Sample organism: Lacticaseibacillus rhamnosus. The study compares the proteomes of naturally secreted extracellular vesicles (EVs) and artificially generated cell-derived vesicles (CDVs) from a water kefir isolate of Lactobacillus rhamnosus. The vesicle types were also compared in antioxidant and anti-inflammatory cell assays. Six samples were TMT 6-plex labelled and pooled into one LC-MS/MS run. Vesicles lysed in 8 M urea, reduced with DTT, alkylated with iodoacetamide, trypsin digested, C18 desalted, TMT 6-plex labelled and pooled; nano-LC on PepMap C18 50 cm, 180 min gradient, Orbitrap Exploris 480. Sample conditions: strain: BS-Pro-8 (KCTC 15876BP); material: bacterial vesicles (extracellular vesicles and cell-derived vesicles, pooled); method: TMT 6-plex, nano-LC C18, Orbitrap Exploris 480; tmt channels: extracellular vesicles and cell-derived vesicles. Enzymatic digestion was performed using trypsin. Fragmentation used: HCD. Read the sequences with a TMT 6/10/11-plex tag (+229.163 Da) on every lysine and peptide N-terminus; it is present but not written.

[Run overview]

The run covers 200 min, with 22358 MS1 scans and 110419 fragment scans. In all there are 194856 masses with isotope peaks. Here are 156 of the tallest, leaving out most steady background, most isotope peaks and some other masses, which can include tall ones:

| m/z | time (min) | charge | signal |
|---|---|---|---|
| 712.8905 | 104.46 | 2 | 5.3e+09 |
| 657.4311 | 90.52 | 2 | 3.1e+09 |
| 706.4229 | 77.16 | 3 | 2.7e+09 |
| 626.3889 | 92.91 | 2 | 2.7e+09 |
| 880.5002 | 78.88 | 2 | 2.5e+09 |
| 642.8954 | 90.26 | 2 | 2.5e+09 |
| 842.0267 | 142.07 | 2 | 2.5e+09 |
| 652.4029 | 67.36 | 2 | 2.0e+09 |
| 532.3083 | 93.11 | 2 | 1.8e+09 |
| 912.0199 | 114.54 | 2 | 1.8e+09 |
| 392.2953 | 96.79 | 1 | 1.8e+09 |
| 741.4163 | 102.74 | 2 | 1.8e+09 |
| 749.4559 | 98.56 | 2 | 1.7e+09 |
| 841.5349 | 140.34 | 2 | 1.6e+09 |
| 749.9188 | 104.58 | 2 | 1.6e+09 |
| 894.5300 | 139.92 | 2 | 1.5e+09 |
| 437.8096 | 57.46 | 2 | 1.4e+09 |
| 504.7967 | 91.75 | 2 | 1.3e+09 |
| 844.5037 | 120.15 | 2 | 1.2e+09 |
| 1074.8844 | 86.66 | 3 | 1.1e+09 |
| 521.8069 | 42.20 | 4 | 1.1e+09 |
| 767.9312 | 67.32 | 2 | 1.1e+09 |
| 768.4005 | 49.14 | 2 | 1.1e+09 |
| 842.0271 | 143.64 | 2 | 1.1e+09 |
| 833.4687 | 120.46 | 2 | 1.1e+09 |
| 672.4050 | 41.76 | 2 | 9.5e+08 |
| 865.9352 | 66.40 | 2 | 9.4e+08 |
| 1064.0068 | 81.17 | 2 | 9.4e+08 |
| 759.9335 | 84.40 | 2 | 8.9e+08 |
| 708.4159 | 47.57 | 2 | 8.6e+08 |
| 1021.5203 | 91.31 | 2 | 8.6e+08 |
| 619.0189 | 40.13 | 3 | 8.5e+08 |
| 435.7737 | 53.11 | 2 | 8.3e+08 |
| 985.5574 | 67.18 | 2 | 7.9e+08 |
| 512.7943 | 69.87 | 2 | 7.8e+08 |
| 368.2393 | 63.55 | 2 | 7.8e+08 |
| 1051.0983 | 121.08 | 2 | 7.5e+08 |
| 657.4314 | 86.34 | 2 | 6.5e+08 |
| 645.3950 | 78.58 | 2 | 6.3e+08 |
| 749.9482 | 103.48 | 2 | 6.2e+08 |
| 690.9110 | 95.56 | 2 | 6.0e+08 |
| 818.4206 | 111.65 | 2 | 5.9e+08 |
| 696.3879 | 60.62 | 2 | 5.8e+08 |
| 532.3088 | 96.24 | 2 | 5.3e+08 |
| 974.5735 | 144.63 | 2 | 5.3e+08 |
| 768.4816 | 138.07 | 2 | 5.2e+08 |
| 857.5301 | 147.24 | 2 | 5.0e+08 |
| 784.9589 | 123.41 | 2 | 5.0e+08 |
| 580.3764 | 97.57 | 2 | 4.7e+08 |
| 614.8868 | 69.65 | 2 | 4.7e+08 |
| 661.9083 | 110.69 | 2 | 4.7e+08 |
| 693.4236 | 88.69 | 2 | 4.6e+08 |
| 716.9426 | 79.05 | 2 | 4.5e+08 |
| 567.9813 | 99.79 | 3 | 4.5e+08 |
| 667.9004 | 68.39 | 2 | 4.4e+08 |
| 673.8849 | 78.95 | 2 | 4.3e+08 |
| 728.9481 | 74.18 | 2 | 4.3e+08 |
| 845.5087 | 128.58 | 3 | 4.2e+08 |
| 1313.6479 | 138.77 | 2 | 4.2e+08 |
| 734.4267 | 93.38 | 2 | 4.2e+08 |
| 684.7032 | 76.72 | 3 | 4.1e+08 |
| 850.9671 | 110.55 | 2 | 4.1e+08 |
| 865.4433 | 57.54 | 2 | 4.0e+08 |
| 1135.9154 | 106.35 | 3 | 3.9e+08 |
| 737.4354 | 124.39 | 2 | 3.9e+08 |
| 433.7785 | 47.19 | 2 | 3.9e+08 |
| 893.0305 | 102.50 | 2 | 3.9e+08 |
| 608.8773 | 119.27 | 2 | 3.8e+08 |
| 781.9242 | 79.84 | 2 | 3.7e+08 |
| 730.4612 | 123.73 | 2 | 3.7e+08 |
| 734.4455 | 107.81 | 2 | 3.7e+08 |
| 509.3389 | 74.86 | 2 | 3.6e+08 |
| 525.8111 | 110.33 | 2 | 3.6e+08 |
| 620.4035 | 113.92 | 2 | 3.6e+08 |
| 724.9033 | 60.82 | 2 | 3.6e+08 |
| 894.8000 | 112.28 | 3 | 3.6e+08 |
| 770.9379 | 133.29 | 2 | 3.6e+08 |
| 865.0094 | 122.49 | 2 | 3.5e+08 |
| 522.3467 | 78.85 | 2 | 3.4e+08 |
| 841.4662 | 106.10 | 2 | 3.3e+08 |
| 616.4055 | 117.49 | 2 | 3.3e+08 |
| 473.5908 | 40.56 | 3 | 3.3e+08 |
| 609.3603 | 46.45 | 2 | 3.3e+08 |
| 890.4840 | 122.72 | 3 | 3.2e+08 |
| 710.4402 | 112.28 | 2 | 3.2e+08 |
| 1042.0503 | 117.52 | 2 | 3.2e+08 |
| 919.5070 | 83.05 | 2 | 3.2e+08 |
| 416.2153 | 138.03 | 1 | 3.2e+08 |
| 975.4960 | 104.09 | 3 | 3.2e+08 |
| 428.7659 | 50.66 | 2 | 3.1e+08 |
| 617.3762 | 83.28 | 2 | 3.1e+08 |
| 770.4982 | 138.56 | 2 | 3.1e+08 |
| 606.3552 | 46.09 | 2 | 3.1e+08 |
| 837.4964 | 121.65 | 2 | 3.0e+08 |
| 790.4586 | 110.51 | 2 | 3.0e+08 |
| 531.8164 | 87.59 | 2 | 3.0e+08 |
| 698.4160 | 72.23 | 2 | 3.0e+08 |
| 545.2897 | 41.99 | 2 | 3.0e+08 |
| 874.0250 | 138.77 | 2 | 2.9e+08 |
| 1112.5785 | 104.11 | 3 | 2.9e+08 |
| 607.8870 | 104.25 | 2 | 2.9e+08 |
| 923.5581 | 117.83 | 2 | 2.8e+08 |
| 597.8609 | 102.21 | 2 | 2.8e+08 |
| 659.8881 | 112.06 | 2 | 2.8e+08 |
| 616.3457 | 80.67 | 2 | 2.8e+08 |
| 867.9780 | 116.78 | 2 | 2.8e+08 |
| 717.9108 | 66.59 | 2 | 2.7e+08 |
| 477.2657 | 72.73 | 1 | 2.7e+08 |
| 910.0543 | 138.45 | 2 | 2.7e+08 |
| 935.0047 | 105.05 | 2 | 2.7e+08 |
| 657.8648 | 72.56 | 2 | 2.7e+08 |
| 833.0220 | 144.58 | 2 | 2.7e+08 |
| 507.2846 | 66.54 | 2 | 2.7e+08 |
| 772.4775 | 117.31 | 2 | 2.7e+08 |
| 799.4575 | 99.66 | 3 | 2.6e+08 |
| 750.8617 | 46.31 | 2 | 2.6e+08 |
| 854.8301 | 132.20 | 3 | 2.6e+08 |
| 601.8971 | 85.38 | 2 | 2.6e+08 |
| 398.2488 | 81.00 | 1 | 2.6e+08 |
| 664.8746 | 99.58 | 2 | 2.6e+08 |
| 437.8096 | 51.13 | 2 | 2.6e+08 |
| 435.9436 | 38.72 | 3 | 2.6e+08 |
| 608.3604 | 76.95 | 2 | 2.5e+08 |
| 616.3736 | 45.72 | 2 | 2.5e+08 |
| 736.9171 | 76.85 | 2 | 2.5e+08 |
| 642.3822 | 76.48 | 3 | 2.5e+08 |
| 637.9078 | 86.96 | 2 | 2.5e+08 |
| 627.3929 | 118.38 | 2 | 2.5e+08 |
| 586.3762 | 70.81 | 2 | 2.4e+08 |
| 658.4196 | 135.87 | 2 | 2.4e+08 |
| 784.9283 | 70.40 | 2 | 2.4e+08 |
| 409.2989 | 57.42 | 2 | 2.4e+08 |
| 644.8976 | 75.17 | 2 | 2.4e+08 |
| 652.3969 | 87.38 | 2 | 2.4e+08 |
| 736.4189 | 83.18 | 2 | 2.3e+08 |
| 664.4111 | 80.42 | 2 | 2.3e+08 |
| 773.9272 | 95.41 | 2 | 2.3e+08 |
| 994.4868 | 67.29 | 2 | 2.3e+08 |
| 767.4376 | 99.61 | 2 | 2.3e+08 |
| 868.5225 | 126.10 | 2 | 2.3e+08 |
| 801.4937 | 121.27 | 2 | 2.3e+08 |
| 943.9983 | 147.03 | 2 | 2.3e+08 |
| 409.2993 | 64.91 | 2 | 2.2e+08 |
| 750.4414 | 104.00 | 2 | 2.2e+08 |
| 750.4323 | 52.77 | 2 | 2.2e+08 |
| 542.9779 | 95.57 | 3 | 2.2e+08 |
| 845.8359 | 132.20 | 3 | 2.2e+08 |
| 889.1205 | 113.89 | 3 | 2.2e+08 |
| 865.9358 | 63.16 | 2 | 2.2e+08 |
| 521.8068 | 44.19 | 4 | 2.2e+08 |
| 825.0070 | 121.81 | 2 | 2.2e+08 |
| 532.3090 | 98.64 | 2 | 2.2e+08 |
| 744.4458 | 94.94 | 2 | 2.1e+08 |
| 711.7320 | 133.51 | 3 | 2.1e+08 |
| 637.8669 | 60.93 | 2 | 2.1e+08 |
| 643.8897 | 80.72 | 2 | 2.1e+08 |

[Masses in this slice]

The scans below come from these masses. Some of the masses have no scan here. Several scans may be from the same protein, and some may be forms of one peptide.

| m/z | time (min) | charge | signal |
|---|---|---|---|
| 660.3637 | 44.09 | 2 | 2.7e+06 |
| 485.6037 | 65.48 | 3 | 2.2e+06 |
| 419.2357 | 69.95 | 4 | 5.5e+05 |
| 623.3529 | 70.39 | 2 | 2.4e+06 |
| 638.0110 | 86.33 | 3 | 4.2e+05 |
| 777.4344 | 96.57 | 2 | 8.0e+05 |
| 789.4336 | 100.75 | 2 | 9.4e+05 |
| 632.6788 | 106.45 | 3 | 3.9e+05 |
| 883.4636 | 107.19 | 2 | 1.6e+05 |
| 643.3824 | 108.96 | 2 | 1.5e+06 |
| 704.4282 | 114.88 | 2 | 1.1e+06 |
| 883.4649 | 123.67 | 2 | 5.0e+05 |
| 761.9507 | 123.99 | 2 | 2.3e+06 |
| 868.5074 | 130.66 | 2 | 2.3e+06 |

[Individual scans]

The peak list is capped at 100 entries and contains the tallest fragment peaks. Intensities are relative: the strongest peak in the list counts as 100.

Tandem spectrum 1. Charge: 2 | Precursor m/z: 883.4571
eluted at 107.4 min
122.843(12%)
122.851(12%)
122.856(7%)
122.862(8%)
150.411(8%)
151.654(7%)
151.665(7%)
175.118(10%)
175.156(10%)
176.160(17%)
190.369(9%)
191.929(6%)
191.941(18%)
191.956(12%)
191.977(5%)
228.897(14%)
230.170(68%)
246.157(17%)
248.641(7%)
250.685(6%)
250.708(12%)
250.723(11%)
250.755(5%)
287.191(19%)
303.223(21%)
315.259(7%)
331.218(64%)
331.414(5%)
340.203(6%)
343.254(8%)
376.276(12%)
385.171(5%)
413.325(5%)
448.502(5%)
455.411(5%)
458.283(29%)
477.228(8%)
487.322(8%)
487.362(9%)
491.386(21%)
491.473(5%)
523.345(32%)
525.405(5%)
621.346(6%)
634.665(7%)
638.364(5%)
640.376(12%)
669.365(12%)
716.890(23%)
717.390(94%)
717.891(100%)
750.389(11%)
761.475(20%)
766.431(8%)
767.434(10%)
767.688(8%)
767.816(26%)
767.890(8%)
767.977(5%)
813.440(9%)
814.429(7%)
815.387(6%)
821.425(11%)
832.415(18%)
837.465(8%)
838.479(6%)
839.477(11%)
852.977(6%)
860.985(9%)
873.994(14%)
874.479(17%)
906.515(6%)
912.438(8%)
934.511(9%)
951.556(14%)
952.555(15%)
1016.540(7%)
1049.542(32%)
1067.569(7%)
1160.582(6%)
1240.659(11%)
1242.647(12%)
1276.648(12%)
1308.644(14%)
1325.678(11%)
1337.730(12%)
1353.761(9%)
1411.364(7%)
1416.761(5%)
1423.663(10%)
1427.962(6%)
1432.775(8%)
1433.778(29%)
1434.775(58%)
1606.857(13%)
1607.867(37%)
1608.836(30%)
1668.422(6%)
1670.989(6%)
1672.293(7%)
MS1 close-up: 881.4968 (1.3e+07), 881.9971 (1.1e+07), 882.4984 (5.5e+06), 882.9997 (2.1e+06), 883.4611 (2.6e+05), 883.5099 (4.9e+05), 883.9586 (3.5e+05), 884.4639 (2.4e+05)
Peak assignments: 175.118 (y1) | 230.170 (whole tag) | 246.157 (y2) | 315.259 (a1) | 343.254 (b1) | 458.283 (b2) | 621.346 (b3) | 717.390 (y7) | 750.389 (b4) | 815.387 (y8-NH3) | 821.425 (b5) | 832.415 (y8) | 906.515 (a6) | 934.511 (b6) | 1016.540 (y10) | 1049.542 (b7) | 1308.644 (y12) | 1423.663 (y13)
Assignment: IDYEAIN(+0.98)GLATEAR - 90%
From: tRNA uridine 5-carboxymethylaminomethyl modification enzyme MnmG (mnmG, A0A508YS34)

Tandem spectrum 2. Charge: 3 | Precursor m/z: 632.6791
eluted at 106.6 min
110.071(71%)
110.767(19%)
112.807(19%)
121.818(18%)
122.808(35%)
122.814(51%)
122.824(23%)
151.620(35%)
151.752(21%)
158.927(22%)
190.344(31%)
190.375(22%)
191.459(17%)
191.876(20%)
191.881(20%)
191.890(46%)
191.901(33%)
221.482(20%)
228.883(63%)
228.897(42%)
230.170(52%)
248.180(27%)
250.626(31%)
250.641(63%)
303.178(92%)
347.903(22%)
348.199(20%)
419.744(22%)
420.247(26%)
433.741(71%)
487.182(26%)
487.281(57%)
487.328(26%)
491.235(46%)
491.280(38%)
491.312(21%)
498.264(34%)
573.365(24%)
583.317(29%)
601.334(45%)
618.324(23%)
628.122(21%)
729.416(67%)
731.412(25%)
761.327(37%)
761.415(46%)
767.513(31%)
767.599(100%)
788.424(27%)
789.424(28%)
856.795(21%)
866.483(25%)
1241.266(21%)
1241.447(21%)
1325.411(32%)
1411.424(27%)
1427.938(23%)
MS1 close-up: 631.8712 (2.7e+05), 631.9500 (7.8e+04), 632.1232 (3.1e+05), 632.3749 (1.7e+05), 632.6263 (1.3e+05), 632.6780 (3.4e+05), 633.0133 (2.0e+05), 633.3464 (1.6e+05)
Peak assignments: 110.071 (imm. H) | 230.170 (whole tag) | 303.178 (y2) | 433.741 (b6 2+) | 498.264 (b7 2+) | 583.317 (b9 2+) | 618.324 (y5) | 729.416 (b5) | 731.412 (y6) | 788.424 (y7) | 866.483 (b6)
Assignment: LTPMGHELGLISDQR - 99%
From: tRNA uridine 5-carboxymethylaminomethyl modification enzyme MnmG (mnmG, A0A508YS34)

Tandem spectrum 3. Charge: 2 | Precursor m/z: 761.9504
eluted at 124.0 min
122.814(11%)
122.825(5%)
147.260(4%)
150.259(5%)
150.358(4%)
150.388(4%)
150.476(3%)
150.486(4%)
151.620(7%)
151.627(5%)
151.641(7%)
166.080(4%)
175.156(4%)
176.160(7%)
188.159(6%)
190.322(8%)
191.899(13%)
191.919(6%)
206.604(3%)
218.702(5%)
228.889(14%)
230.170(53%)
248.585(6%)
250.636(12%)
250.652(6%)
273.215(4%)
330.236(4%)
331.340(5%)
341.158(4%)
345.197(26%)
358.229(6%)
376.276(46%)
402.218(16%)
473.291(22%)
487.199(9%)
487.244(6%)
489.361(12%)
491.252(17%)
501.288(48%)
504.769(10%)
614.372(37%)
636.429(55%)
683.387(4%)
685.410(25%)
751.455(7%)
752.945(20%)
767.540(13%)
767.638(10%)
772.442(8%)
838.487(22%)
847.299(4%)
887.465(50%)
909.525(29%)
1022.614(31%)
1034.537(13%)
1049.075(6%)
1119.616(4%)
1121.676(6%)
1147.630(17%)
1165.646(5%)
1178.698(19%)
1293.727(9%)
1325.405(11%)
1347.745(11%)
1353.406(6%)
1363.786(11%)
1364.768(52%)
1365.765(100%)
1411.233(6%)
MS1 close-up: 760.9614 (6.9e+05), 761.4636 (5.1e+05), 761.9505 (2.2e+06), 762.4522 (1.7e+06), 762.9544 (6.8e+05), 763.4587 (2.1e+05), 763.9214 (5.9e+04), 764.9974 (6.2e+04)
Peak assignments: 230.170 (whole tag) | 345.197 (b1) | 376.276 (y1) | 402.218 (b2) | 473.291 (a3) | 489.361 (y2) | 501.288 (b3) | 614.372 (b4) | 636.429 (y3) | 685.410 (b5) | 751.455 (y4) | 752.945 (p-H2O 2+) | 772.442 (b6) | 838.487 (y5) | 887.465 (b7) | 909.525 (y6) | 1022.614 (y7) | 1034.537 (b8) | 1121.676 (y8) | 1147.630 (b9) | 1178.698 (y9)
Assignment: DGVLASDFLK - 99%
From: tRNA uridine 5-carboxymethylaminomethyl modification enzyme MnmG (mnmG, A0A508YS34)

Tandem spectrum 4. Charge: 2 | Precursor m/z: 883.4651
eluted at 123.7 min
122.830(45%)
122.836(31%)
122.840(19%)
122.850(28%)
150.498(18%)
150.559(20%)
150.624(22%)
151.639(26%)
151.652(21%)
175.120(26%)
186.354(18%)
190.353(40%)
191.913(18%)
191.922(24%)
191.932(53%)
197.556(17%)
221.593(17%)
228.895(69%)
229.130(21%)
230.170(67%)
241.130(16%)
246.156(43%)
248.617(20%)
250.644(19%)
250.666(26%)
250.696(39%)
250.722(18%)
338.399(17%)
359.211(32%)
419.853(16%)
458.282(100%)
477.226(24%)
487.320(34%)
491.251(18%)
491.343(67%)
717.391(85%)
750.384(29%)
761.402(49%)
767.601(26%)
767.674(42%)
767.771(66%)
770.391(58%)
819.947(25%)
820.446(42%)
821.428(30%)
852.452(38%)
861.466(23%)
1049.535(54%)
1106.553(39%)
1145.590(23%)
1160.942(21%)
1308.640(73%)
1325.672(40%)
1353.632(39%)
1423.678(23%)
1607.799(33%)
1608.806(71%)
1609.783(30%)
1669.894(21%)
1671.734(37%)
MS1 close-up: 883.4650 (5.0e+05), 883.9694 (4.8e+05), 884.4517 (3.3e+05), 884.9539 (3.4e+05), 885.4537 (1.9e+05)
The same precursor as scan 1, but 16 min later. Shared peaks include that scan's b4, b5, b7, y1, y2, y7, y12 and y13.
Peak assignments: 175.120 (y1) | 229.130 (y2-NH3) | 230.170 (whole tag) | 246.156 (y2) | 458.282 (b2) | 717.391 (y7) | 750.384 (b4) | 821.428 (b5) | 1049.535 (b7) | 1106.553 (b8) | 1145.590 (y11) | 1308.640 (y12) | 1423.678 (y13)
Assignment: IDYEAIN(+0.98)GLATEAR - 99%
From: tRNA uridine 5-carboxymethylaminomethyl modification enzyme MnmG (mnmG, A0A508YS34)

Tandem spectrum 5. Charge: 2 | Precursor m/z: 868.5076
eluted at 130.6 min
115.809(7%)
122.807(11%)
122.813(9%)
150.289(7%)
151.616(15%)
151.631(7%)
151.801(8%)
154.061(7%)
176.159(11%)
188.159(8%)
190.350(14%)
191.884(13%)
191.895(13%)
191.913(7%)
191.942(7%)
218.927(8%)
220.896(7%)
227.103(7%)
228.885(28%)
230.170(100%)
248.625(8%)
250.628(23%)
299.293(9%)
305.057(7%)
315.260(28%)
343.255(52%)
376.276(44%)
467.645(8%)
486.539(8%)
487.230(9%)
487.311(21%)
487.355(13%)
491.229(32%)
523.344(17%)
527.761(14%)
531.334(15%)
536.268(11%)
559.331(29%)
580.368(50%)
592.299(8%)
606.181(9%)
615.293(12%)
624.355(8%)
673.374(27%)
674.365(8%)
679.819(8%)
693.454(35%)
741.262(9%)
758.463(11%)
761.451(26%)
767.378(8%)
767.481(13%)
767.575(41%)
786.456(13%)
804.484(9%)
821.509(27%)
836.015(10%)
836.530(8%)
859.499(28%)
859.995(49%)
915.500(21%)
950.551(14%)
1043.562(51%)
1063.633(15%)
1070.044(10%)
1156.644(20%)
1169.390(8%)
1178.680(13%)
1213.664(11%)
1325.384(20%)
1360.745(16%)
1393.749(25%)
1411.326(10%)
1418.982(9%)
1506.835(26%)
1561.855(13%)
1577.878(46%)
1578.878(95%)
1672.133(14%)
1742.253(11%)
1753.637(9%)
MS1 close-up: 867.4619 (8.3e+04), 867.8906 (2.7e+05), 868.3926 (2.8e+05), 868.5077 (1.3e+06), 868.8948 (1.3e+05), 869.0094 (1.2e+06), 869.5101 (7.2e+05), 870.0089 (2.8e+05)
Peak assignments: 230.170 (whole tag) | 315.260 (a1) | 343.255 (b1) | 376.276 (y1) | 523.344 (y2) | 531.334 (a3) | 559.331 (b3) | 580.368 (y3) | 673.374 (b4) | 693.454 (y4) | 758.463 (a5) | 786.456 (b5) | 804.484 (y5-NH3) | 821.509 (y5) | 859.499 (p-H2O 2+) | 859.995 (p-NH3 2+) | 915.500 (b6) | 950.551 (y6) | 1043.562 (b7) | 1063.633 (y7) | 1156.644 (b8) | 1213.664 (b9) | 1360.745 (b10) | 1393.749 (y10)
Assignment: LSENLEQLGFK - 99%
From: tRNA uridine 5-carboxymethylaminomethyl modification enzyme MnmG (mnmG, A0A508YS34)

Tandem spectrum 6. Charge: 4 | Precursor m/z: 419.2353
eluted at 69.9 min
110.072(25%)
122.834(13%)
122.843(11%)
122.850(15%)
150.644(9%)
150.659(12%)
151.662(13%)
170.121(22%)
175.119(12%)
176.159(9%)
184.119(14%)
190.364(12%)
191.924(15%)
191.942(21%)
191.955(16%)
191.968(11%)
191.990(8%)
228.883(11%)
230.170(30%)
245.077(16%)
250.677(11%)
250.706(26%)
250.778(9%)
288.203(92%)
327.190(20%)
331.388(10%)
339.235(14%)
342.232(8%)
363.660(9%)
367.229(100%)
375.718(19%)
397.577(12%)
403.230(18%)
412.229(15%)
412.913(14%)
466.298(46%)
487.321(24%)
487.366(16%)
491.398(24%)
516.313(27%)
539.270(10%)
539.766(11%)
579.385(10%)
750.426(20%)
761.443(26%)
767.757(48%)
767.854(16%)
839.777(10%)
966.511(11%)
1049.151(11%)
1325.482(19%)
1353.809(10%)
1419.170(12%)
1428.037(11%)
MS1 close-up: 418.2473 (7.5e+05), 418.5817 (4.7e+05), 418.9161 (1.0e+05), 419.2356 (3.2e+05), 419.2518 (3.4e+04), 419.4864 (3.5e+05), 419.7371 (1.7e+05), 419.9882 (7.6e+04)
Peak assignments: 110.072 (imm. H) | 175.119 (y1) | 184.119 (b1 2+) | 230.170 (whole tag) | 245.077 (internal ED) | 288.203 (y2) | 327.190 (y5 2+) | 339.235 (a1) | 367.229 (b1) | 375.718 (y6 2+) | 403.230 (y3) | 412.229 (b5 2+) | 466.298 (b2) | 516.313 (y4) | 539.270 (y9-H2O 2+) | 539.766 (y9-NH3 2+) | 579.385 (b3) | 750.426 (y6)
Assignment: HVIEDTPHLDLR - 99%
From: tRNA uridine 5-carboxymethylaminomethyl modification enzyme MnmG (mnmG, A0A508YS34)

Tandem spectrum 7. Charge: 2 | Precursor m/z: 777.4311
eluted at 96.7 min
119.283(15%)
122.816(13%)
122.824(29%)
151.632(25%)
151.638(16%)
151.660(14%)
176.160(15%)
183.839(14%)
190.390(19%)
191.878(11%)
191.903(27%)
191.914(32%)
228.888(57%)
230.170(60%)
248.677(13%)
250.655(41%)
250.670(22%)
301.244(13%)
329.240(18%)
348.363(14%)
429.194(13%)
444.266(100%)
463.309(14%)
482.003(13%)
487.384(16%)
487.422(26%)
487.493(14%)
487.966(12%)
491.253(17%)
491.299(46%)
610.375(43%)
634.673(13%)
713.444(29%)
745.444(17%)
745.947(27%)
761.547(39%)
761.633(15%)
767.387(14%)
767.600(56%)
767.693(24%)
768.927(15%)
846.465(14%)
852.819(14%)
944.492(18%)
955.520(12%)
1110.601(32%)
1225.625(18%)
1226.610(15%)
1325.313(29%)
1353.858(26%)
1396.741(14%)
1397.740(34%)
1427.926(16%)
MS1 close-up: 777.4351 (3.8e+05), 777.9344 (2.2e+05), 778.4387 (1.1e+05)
Peak assignments: 230.170 (whole tag) | 301.244 (a1) | 329.240 (b1) | 444.266 (b2) | 463.309 (y2) | 610.375 (y3) | 768.927 (p-NH3 2+) | 944.492 (b7) | 1110.601 (y8) | 1225.625 (y9)
Assignment: VN(+0.98)GNTIDFSK - 35%; other - 65%
From: tRNA uridine 5-carboxymethylaminomethyl modification enzyme MnmG (mnmG, A0A508YS34), if the peptide is right

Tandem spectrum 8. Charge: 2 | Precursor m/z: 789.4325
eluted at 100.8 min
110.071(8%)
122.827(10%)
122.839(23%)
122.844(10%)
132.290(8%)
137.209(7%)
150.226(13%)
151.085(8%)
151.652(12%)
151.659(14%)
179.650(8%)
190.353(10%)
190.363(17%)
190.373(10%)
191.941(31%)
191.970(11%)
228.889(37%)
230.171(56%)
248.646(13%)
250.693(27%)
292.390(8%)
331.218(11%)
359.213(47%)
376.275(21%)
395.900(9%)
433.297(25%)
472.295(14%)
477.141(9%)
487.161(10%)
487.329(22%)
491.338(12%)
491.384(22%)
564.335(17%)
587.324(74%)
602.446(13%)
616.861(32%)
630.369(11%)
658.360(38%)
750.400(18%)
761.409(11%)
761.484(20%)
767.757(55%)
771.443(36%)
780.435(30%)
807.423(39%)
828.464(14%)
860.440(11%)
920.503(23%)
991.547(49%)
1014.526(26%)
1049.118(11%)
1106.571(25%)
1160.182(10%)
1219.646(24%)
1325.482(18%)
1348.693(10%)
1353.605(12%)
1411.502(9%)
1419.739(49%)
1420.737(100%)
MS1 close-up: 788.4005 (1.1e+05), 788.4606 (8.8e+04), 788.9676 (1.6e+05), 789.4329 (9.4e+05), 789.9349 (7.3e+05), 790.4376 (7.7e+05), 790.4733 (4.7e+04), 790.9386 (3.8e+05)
Peak assignments: 230.171 (whole tag) | 331.218 (a1) | 359.213 (b1) | 376.275 (y1) | 433.297 (y2) | 472.295 (b2) | 564.335 (y3) | 587.324 (b3) | 630.369 (a4) | 658.360 (b4) | 750.400 (y5) | 771.443 (b5) | 780.435 (p-H2O 2+) | 807.423 (y6) | 828.464 (b6) | 920.503 (y7) | 991.547 (y8) | 1014.526 (b8) | 1106.571 (y9) | 1219.646 (y10)
Assignment: EIDALGGEMGK - 99%
From: tRNA uridine 5-carboxymethylaminomethyl modification enzyme MnmG (mnmG, A0A508YS34)

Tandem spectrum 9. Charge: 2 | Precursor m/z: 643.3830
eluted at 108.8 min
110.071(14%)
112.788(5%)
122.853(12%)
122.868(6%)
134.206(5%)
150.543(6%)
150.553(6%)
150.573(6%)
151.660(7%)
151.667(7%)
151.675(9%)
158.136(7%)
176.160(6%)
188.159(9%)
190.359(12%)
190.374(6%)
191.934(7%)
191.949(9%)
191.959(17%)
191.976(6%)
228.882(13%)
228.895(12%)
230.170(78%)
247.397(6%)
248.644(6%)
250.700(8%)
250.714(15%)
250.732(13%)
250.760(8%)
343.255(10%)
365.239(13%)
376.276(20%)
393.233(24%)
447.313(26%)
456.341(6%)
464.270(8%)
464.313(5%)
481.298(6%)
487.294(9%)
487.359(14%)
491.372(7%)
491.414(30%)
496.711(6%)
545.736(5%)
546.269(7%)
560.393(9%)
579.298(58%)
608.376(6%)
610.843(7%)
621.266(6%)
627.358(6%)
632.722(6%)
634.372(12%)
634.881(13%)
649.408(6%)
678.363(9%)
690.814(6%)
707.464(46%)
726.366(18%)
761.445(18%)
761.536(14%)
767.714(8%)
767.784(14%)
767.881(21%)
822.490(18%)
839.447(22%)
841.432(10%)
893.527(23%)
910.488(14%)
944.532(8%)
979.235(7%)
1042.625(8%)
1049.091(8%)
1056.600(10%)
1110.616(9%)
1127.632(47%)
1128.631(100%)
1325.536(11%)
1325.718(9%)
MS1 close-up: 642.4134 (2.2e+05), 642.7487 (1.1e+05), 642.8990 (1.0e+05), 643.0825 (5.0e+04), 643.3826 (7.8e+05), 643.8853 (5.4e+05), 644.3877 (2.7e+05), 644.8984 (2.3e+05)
Peak assignments: 230.170 (whole tag) | 365.239 (a1) | 376.276 (y1) | 393.233 (b1) | 447.313 (y2) | 464.270 (b2) | 560.393 (y3) | 579.298 (b3) | 634.372 (p-H2O 2+) | 707.464 (y4) | 726.366 (b4) | 822.490 (y5) | 839.447 (b5) | 893.527 (y6) | 910.488 (b6)
Assignment: YADFLAK - 99%
From: tRNA uridine 5-carboxymethylaminomethyl modification enzyme MnmG (mnmG, A0A508YS34)

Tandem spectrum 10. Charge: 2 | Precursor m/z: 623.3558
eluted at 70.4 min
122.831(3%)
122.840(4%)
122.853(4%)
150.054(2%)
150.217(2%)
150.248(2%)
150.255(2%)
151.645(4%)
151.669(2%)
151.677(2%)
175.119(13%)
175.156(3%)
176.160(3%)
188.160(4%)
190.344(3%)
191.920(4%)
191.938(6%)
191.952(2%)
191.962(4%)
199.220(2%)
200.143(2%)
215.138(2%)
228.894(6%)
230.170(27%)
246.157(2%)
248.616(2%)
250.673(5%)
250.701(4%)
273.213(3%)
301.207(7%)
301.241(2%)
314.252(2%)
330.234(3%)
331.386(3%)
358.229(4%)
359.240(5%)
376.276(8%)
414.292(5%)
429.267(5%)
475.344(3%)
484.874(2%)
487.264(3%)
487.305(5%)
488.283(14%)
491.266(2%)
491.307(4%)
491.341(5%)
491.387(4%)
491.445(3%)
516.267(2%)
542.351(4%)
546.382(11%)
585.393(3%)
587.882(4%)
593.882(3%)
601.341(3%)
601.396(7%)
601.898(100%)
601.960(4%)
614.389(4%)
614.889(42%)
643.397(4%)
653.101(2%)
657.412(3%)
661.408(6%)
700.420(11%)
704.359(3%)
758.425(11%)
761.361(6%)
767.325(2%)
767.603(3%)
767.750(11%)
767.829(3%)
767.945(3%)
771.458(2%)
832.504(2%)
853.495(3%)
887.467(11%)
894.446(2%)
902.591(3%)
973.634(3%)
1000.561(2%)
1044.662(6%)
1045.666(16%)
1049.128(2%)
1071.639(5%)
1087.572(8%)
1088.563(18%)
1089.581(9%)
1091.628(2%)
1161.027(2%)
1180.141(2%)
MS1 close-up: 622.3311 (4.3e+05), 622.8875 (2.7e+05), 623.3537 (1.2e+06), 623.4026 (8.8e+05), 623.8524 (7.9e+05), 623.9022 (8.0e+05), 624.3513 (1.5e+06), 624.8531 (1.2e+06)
Peak assignments: 175.119 (y1) | 230.170 (whole tag) | 246.157 (y2) | 330.234 (a1) | 358.229 (b1) | 359.240 (y3) | 429.267 (b2) | 488.283 (y4) | 542.351 (b3) | 643.397 (b4) | 704.359 (y6) | 758.425 (b5) | 887.467 (b6)
Assignment: QAITDELAR - 90%
From: tRNA uridine 5-carboxymethylaminomethyl modification enzyme MnmG (mnmG, A0A508YS34)

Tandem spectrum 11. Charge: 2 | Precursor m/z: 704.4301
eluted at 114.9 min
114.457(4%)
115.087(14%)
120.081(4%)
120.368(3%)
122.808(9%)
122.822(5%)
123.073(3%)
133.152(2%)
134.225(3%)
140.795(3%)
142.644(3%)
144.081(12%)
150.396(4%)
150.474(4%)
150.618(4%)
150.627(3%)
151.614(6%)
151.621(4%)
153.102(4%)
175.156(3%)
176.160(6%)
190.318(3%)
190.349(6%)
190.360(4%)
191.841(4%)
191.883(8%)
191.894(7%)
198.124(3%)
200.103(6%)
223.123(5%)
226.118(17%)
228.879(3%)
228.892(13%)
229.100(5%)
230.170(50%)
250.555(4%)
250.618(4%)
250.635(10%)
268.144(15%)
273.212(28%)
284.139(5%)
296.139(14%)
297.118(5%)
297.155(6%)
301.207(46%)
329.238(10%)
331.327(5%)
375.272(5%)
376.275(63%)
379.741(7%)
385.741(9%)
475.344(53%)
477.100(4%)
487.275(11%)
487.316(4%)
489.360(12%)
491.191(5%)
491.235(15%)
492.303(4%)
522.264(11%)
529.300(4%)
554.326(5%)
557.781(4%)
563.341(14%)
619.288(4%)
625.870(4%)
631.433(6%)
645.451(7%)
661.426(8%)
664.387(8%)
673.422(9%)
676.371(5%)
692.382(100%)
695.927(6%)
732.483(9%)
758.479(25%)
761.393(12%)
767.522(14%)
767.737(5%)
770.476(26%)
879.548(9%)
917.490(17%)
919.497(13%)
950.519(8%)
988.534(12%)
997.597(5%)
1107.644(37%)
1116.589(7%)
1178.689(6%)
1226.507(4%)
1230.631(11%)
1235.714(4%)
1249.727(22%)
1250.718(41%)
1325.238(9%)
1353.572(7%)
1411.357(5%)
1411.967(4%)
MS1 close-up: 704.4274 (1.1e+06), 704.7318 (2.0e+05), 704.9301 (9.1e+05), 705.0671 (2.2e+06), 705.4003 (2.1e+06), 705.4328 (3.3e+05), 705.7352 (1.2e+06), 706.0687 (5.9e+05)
Peak assignments: 120.081 (imm. F) | 230.170 (whole tag) | 273.212 (a1) | 301.207 (b1) | 376.275 (y1) | 489.360 (y2) | 529.300 (b3) | 554.326 (y8 2+) | 619.288 (internal PMFSGV) | 645.451 (y4) | 676.371 (b4) | 732.483 (y5) | 879.548 (y6) | 919.497 (b7) | 1107.644 (y8)
Assignment: APMFSGVIK - 99%
From: tRNA uridine 5-carboxymethylaminomethyl modification enzyme MnmG (mnmG, A0A508YS34)

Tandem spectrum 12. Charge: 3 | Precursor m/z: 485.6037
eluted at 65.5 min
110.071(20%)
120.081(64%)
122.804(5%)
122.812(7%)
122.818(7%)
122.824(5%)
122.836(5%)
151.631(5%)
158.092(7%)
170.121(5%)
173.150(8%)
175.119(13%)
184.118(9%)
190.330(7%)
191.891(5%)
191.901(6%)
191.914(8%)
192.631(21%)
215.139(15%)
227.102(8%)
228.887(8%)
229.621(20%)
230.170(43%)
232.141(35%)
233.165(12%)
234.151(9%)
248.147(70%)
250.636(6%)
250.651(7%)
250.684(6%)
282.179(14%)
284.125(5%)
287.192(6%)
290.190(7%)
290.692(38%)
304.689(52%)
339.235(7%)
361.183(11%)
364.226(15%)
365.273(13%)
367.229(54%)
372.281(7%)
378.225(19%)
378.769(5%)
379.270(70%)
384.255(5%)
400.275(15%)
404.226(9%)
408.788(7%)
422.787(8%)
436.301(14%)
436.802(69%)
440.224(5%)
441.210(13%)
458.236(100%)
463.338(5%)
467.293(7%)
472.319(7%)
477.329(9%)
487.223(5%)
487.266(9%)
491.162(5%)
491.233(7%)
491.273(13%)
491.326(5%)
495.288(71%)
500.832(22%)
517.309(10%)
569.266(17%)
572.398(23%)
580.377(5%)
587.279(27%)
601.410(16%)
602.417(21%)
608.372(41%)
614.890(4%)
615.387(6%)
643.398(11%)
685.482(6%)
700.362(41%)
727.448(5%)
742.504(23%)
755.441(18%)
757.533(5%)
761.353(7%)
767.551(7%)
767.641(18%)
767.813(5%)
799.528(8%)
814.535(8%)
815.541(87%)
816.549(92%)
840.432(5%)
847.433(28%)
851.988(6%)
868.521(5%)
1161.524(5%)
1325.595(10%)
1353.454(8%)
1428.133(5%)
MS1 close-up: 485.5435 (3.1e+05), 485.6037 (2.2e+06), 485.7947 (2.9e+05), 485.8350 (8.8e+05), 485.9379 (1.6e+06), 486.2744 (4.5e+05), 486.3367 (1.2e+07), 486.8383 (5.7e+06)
Peak assignments: 110.071 (imm. H) | 120.081 (imm. F) | 158.092 (y1-NH3) | 175.119 (y1) | 184.118 (b1 2+) | 227.102 (internal EP) | 229.621 (y4 2+) | 230.170 (whole tag) | 232.141 (y2) | 248.147 (b2 2+) | 284.125 (internal PEG) | 304.689 (b3 2+) | 339.235 (a1) | 361.183 (y3) | 367.229 (b1) | 378.225 (b4 2+) | 440.224 (y4-H2O) | 441.210 (y4-NH3) | 458.236 (y4) | 467.293 (a2) | 495.288 (b2) | 569.266 (y5-H2O) | 580.377 (a3) | 587.279 (y5) | 608.372 (b3) | 700.362 (y6) | 727.448 (a4) | 755.441 (b4) | 847.433 (y7) | 868.521 (b5)
Assignment: HQLFLEPEGR - 99%
From: tRNA uridine 5-carboxymethylaminomethyl modification enzyme MnmG (mnmG, A0A508YS34)

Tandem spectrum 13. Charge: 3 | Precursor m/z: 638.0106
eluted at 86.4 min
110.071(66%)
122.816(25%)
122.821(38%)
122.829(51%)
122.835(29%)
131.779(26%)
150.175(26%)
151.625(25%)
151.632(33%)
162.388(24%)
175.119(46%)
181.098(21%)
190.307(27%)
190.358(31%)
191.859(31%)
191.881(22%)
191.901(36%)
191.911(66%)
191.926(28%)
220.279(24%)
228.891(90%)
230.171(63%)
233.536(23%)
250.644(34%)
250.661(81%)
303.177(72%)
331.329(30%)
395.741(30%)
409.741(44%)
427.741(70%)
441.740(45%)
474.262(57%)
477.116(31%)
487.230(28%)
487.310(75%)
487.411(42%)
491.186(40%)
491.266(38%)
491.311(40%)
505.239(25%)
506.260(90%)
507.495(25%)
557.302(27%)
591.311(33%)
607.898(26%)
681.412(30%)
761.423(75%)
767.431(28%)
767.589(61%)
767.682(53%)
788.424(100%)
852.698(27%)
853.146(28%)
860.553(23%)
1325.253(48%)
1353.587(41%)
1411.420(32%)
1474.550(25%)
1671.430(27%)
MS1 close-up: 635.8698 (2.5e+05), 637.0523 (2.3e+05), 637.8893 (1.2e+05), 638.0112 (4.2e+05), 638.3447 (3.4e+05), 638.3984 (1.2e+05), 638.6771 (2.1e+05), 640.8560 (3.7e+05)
Relative to scan 2, the neutral mass is about 15.99 Da heavier. Shared peaks include scan 2's y2 and y7. Shifted by that mass, divided by the ion's charge: scan 2's b6 2+ to 441.740, b7 2+ to 506.260, b9 2+ to 591.311.
Peak assignments: 110.071 (imm. H) | 175.119 (y1) | 230.171 (whole tag) | 303.177 (y2) | 441.740 (b6 2+) | 487.230 (y4-H2O) | 505.239 (y4) | 506.260 (b7 2+) | 591.311 (b9 2+) | 681.412 (b5-CH4SO) | 788.424 (y7)
Assignment: LTPM(+15.99)GHELGLISDQR - 99%
From: tRNA uridine 5-carboxymethylaminomethyl modification enzyme MnmG (mnmG, A0A508YS34)

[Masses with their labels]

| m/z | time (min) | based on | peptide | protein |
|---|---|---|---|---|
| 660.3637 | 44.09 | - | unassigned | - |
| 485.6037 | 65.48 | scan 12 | HQLFLEPEGR | mnmG |
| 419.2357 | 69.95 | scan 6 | HVIEDTPHLDLR | mnmG |
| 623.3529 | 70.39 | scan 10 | QAITDELAR | mnmG |
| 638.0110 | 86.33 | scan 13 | LTPM(+15.99)GHELGLISDQR | mnmG |
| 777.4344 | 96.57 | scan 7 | VN(+0.98)GNTIDFSK (only a guess) | mnmG, if the peptide is right |
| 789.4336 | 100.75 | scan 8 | EIDALGGEMGK | mnmG |
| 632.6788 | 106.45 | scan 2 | LTPMGHELGLISDQR | mnmG |
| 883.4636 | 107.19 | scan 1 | IDYEAIN(+0.98)GLATEAR | mnmG |
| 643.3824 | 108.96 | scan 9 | YADFLAK | mnmG |
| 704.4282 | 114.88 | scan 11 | APMFSGVIK | mnmG |
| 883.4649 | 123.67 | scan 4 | IDYEAIN(+0.98)GLATEAR | mnmG |
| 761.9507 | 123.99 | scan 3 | DGVLASDFLK | mnmG |
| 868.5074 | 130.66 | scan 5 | LSENLEQLGFK | mnmG |

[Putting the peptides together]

- Scans 1, 2, 3, 4, 5, 6, 8, 9, 10, 11, 12 and 13: 10 peptides of tRNA uridine 5-carboxymethylaminomethyl modification enzyme MnmG (mnmG, A0A508YS34). These scans cover residues 67-77, 115-126, 188-198, 268-276, 299-308, 454-475, 477-485, 510-519 and 578-591 of its 633 residues. Scan 7 may belong here too.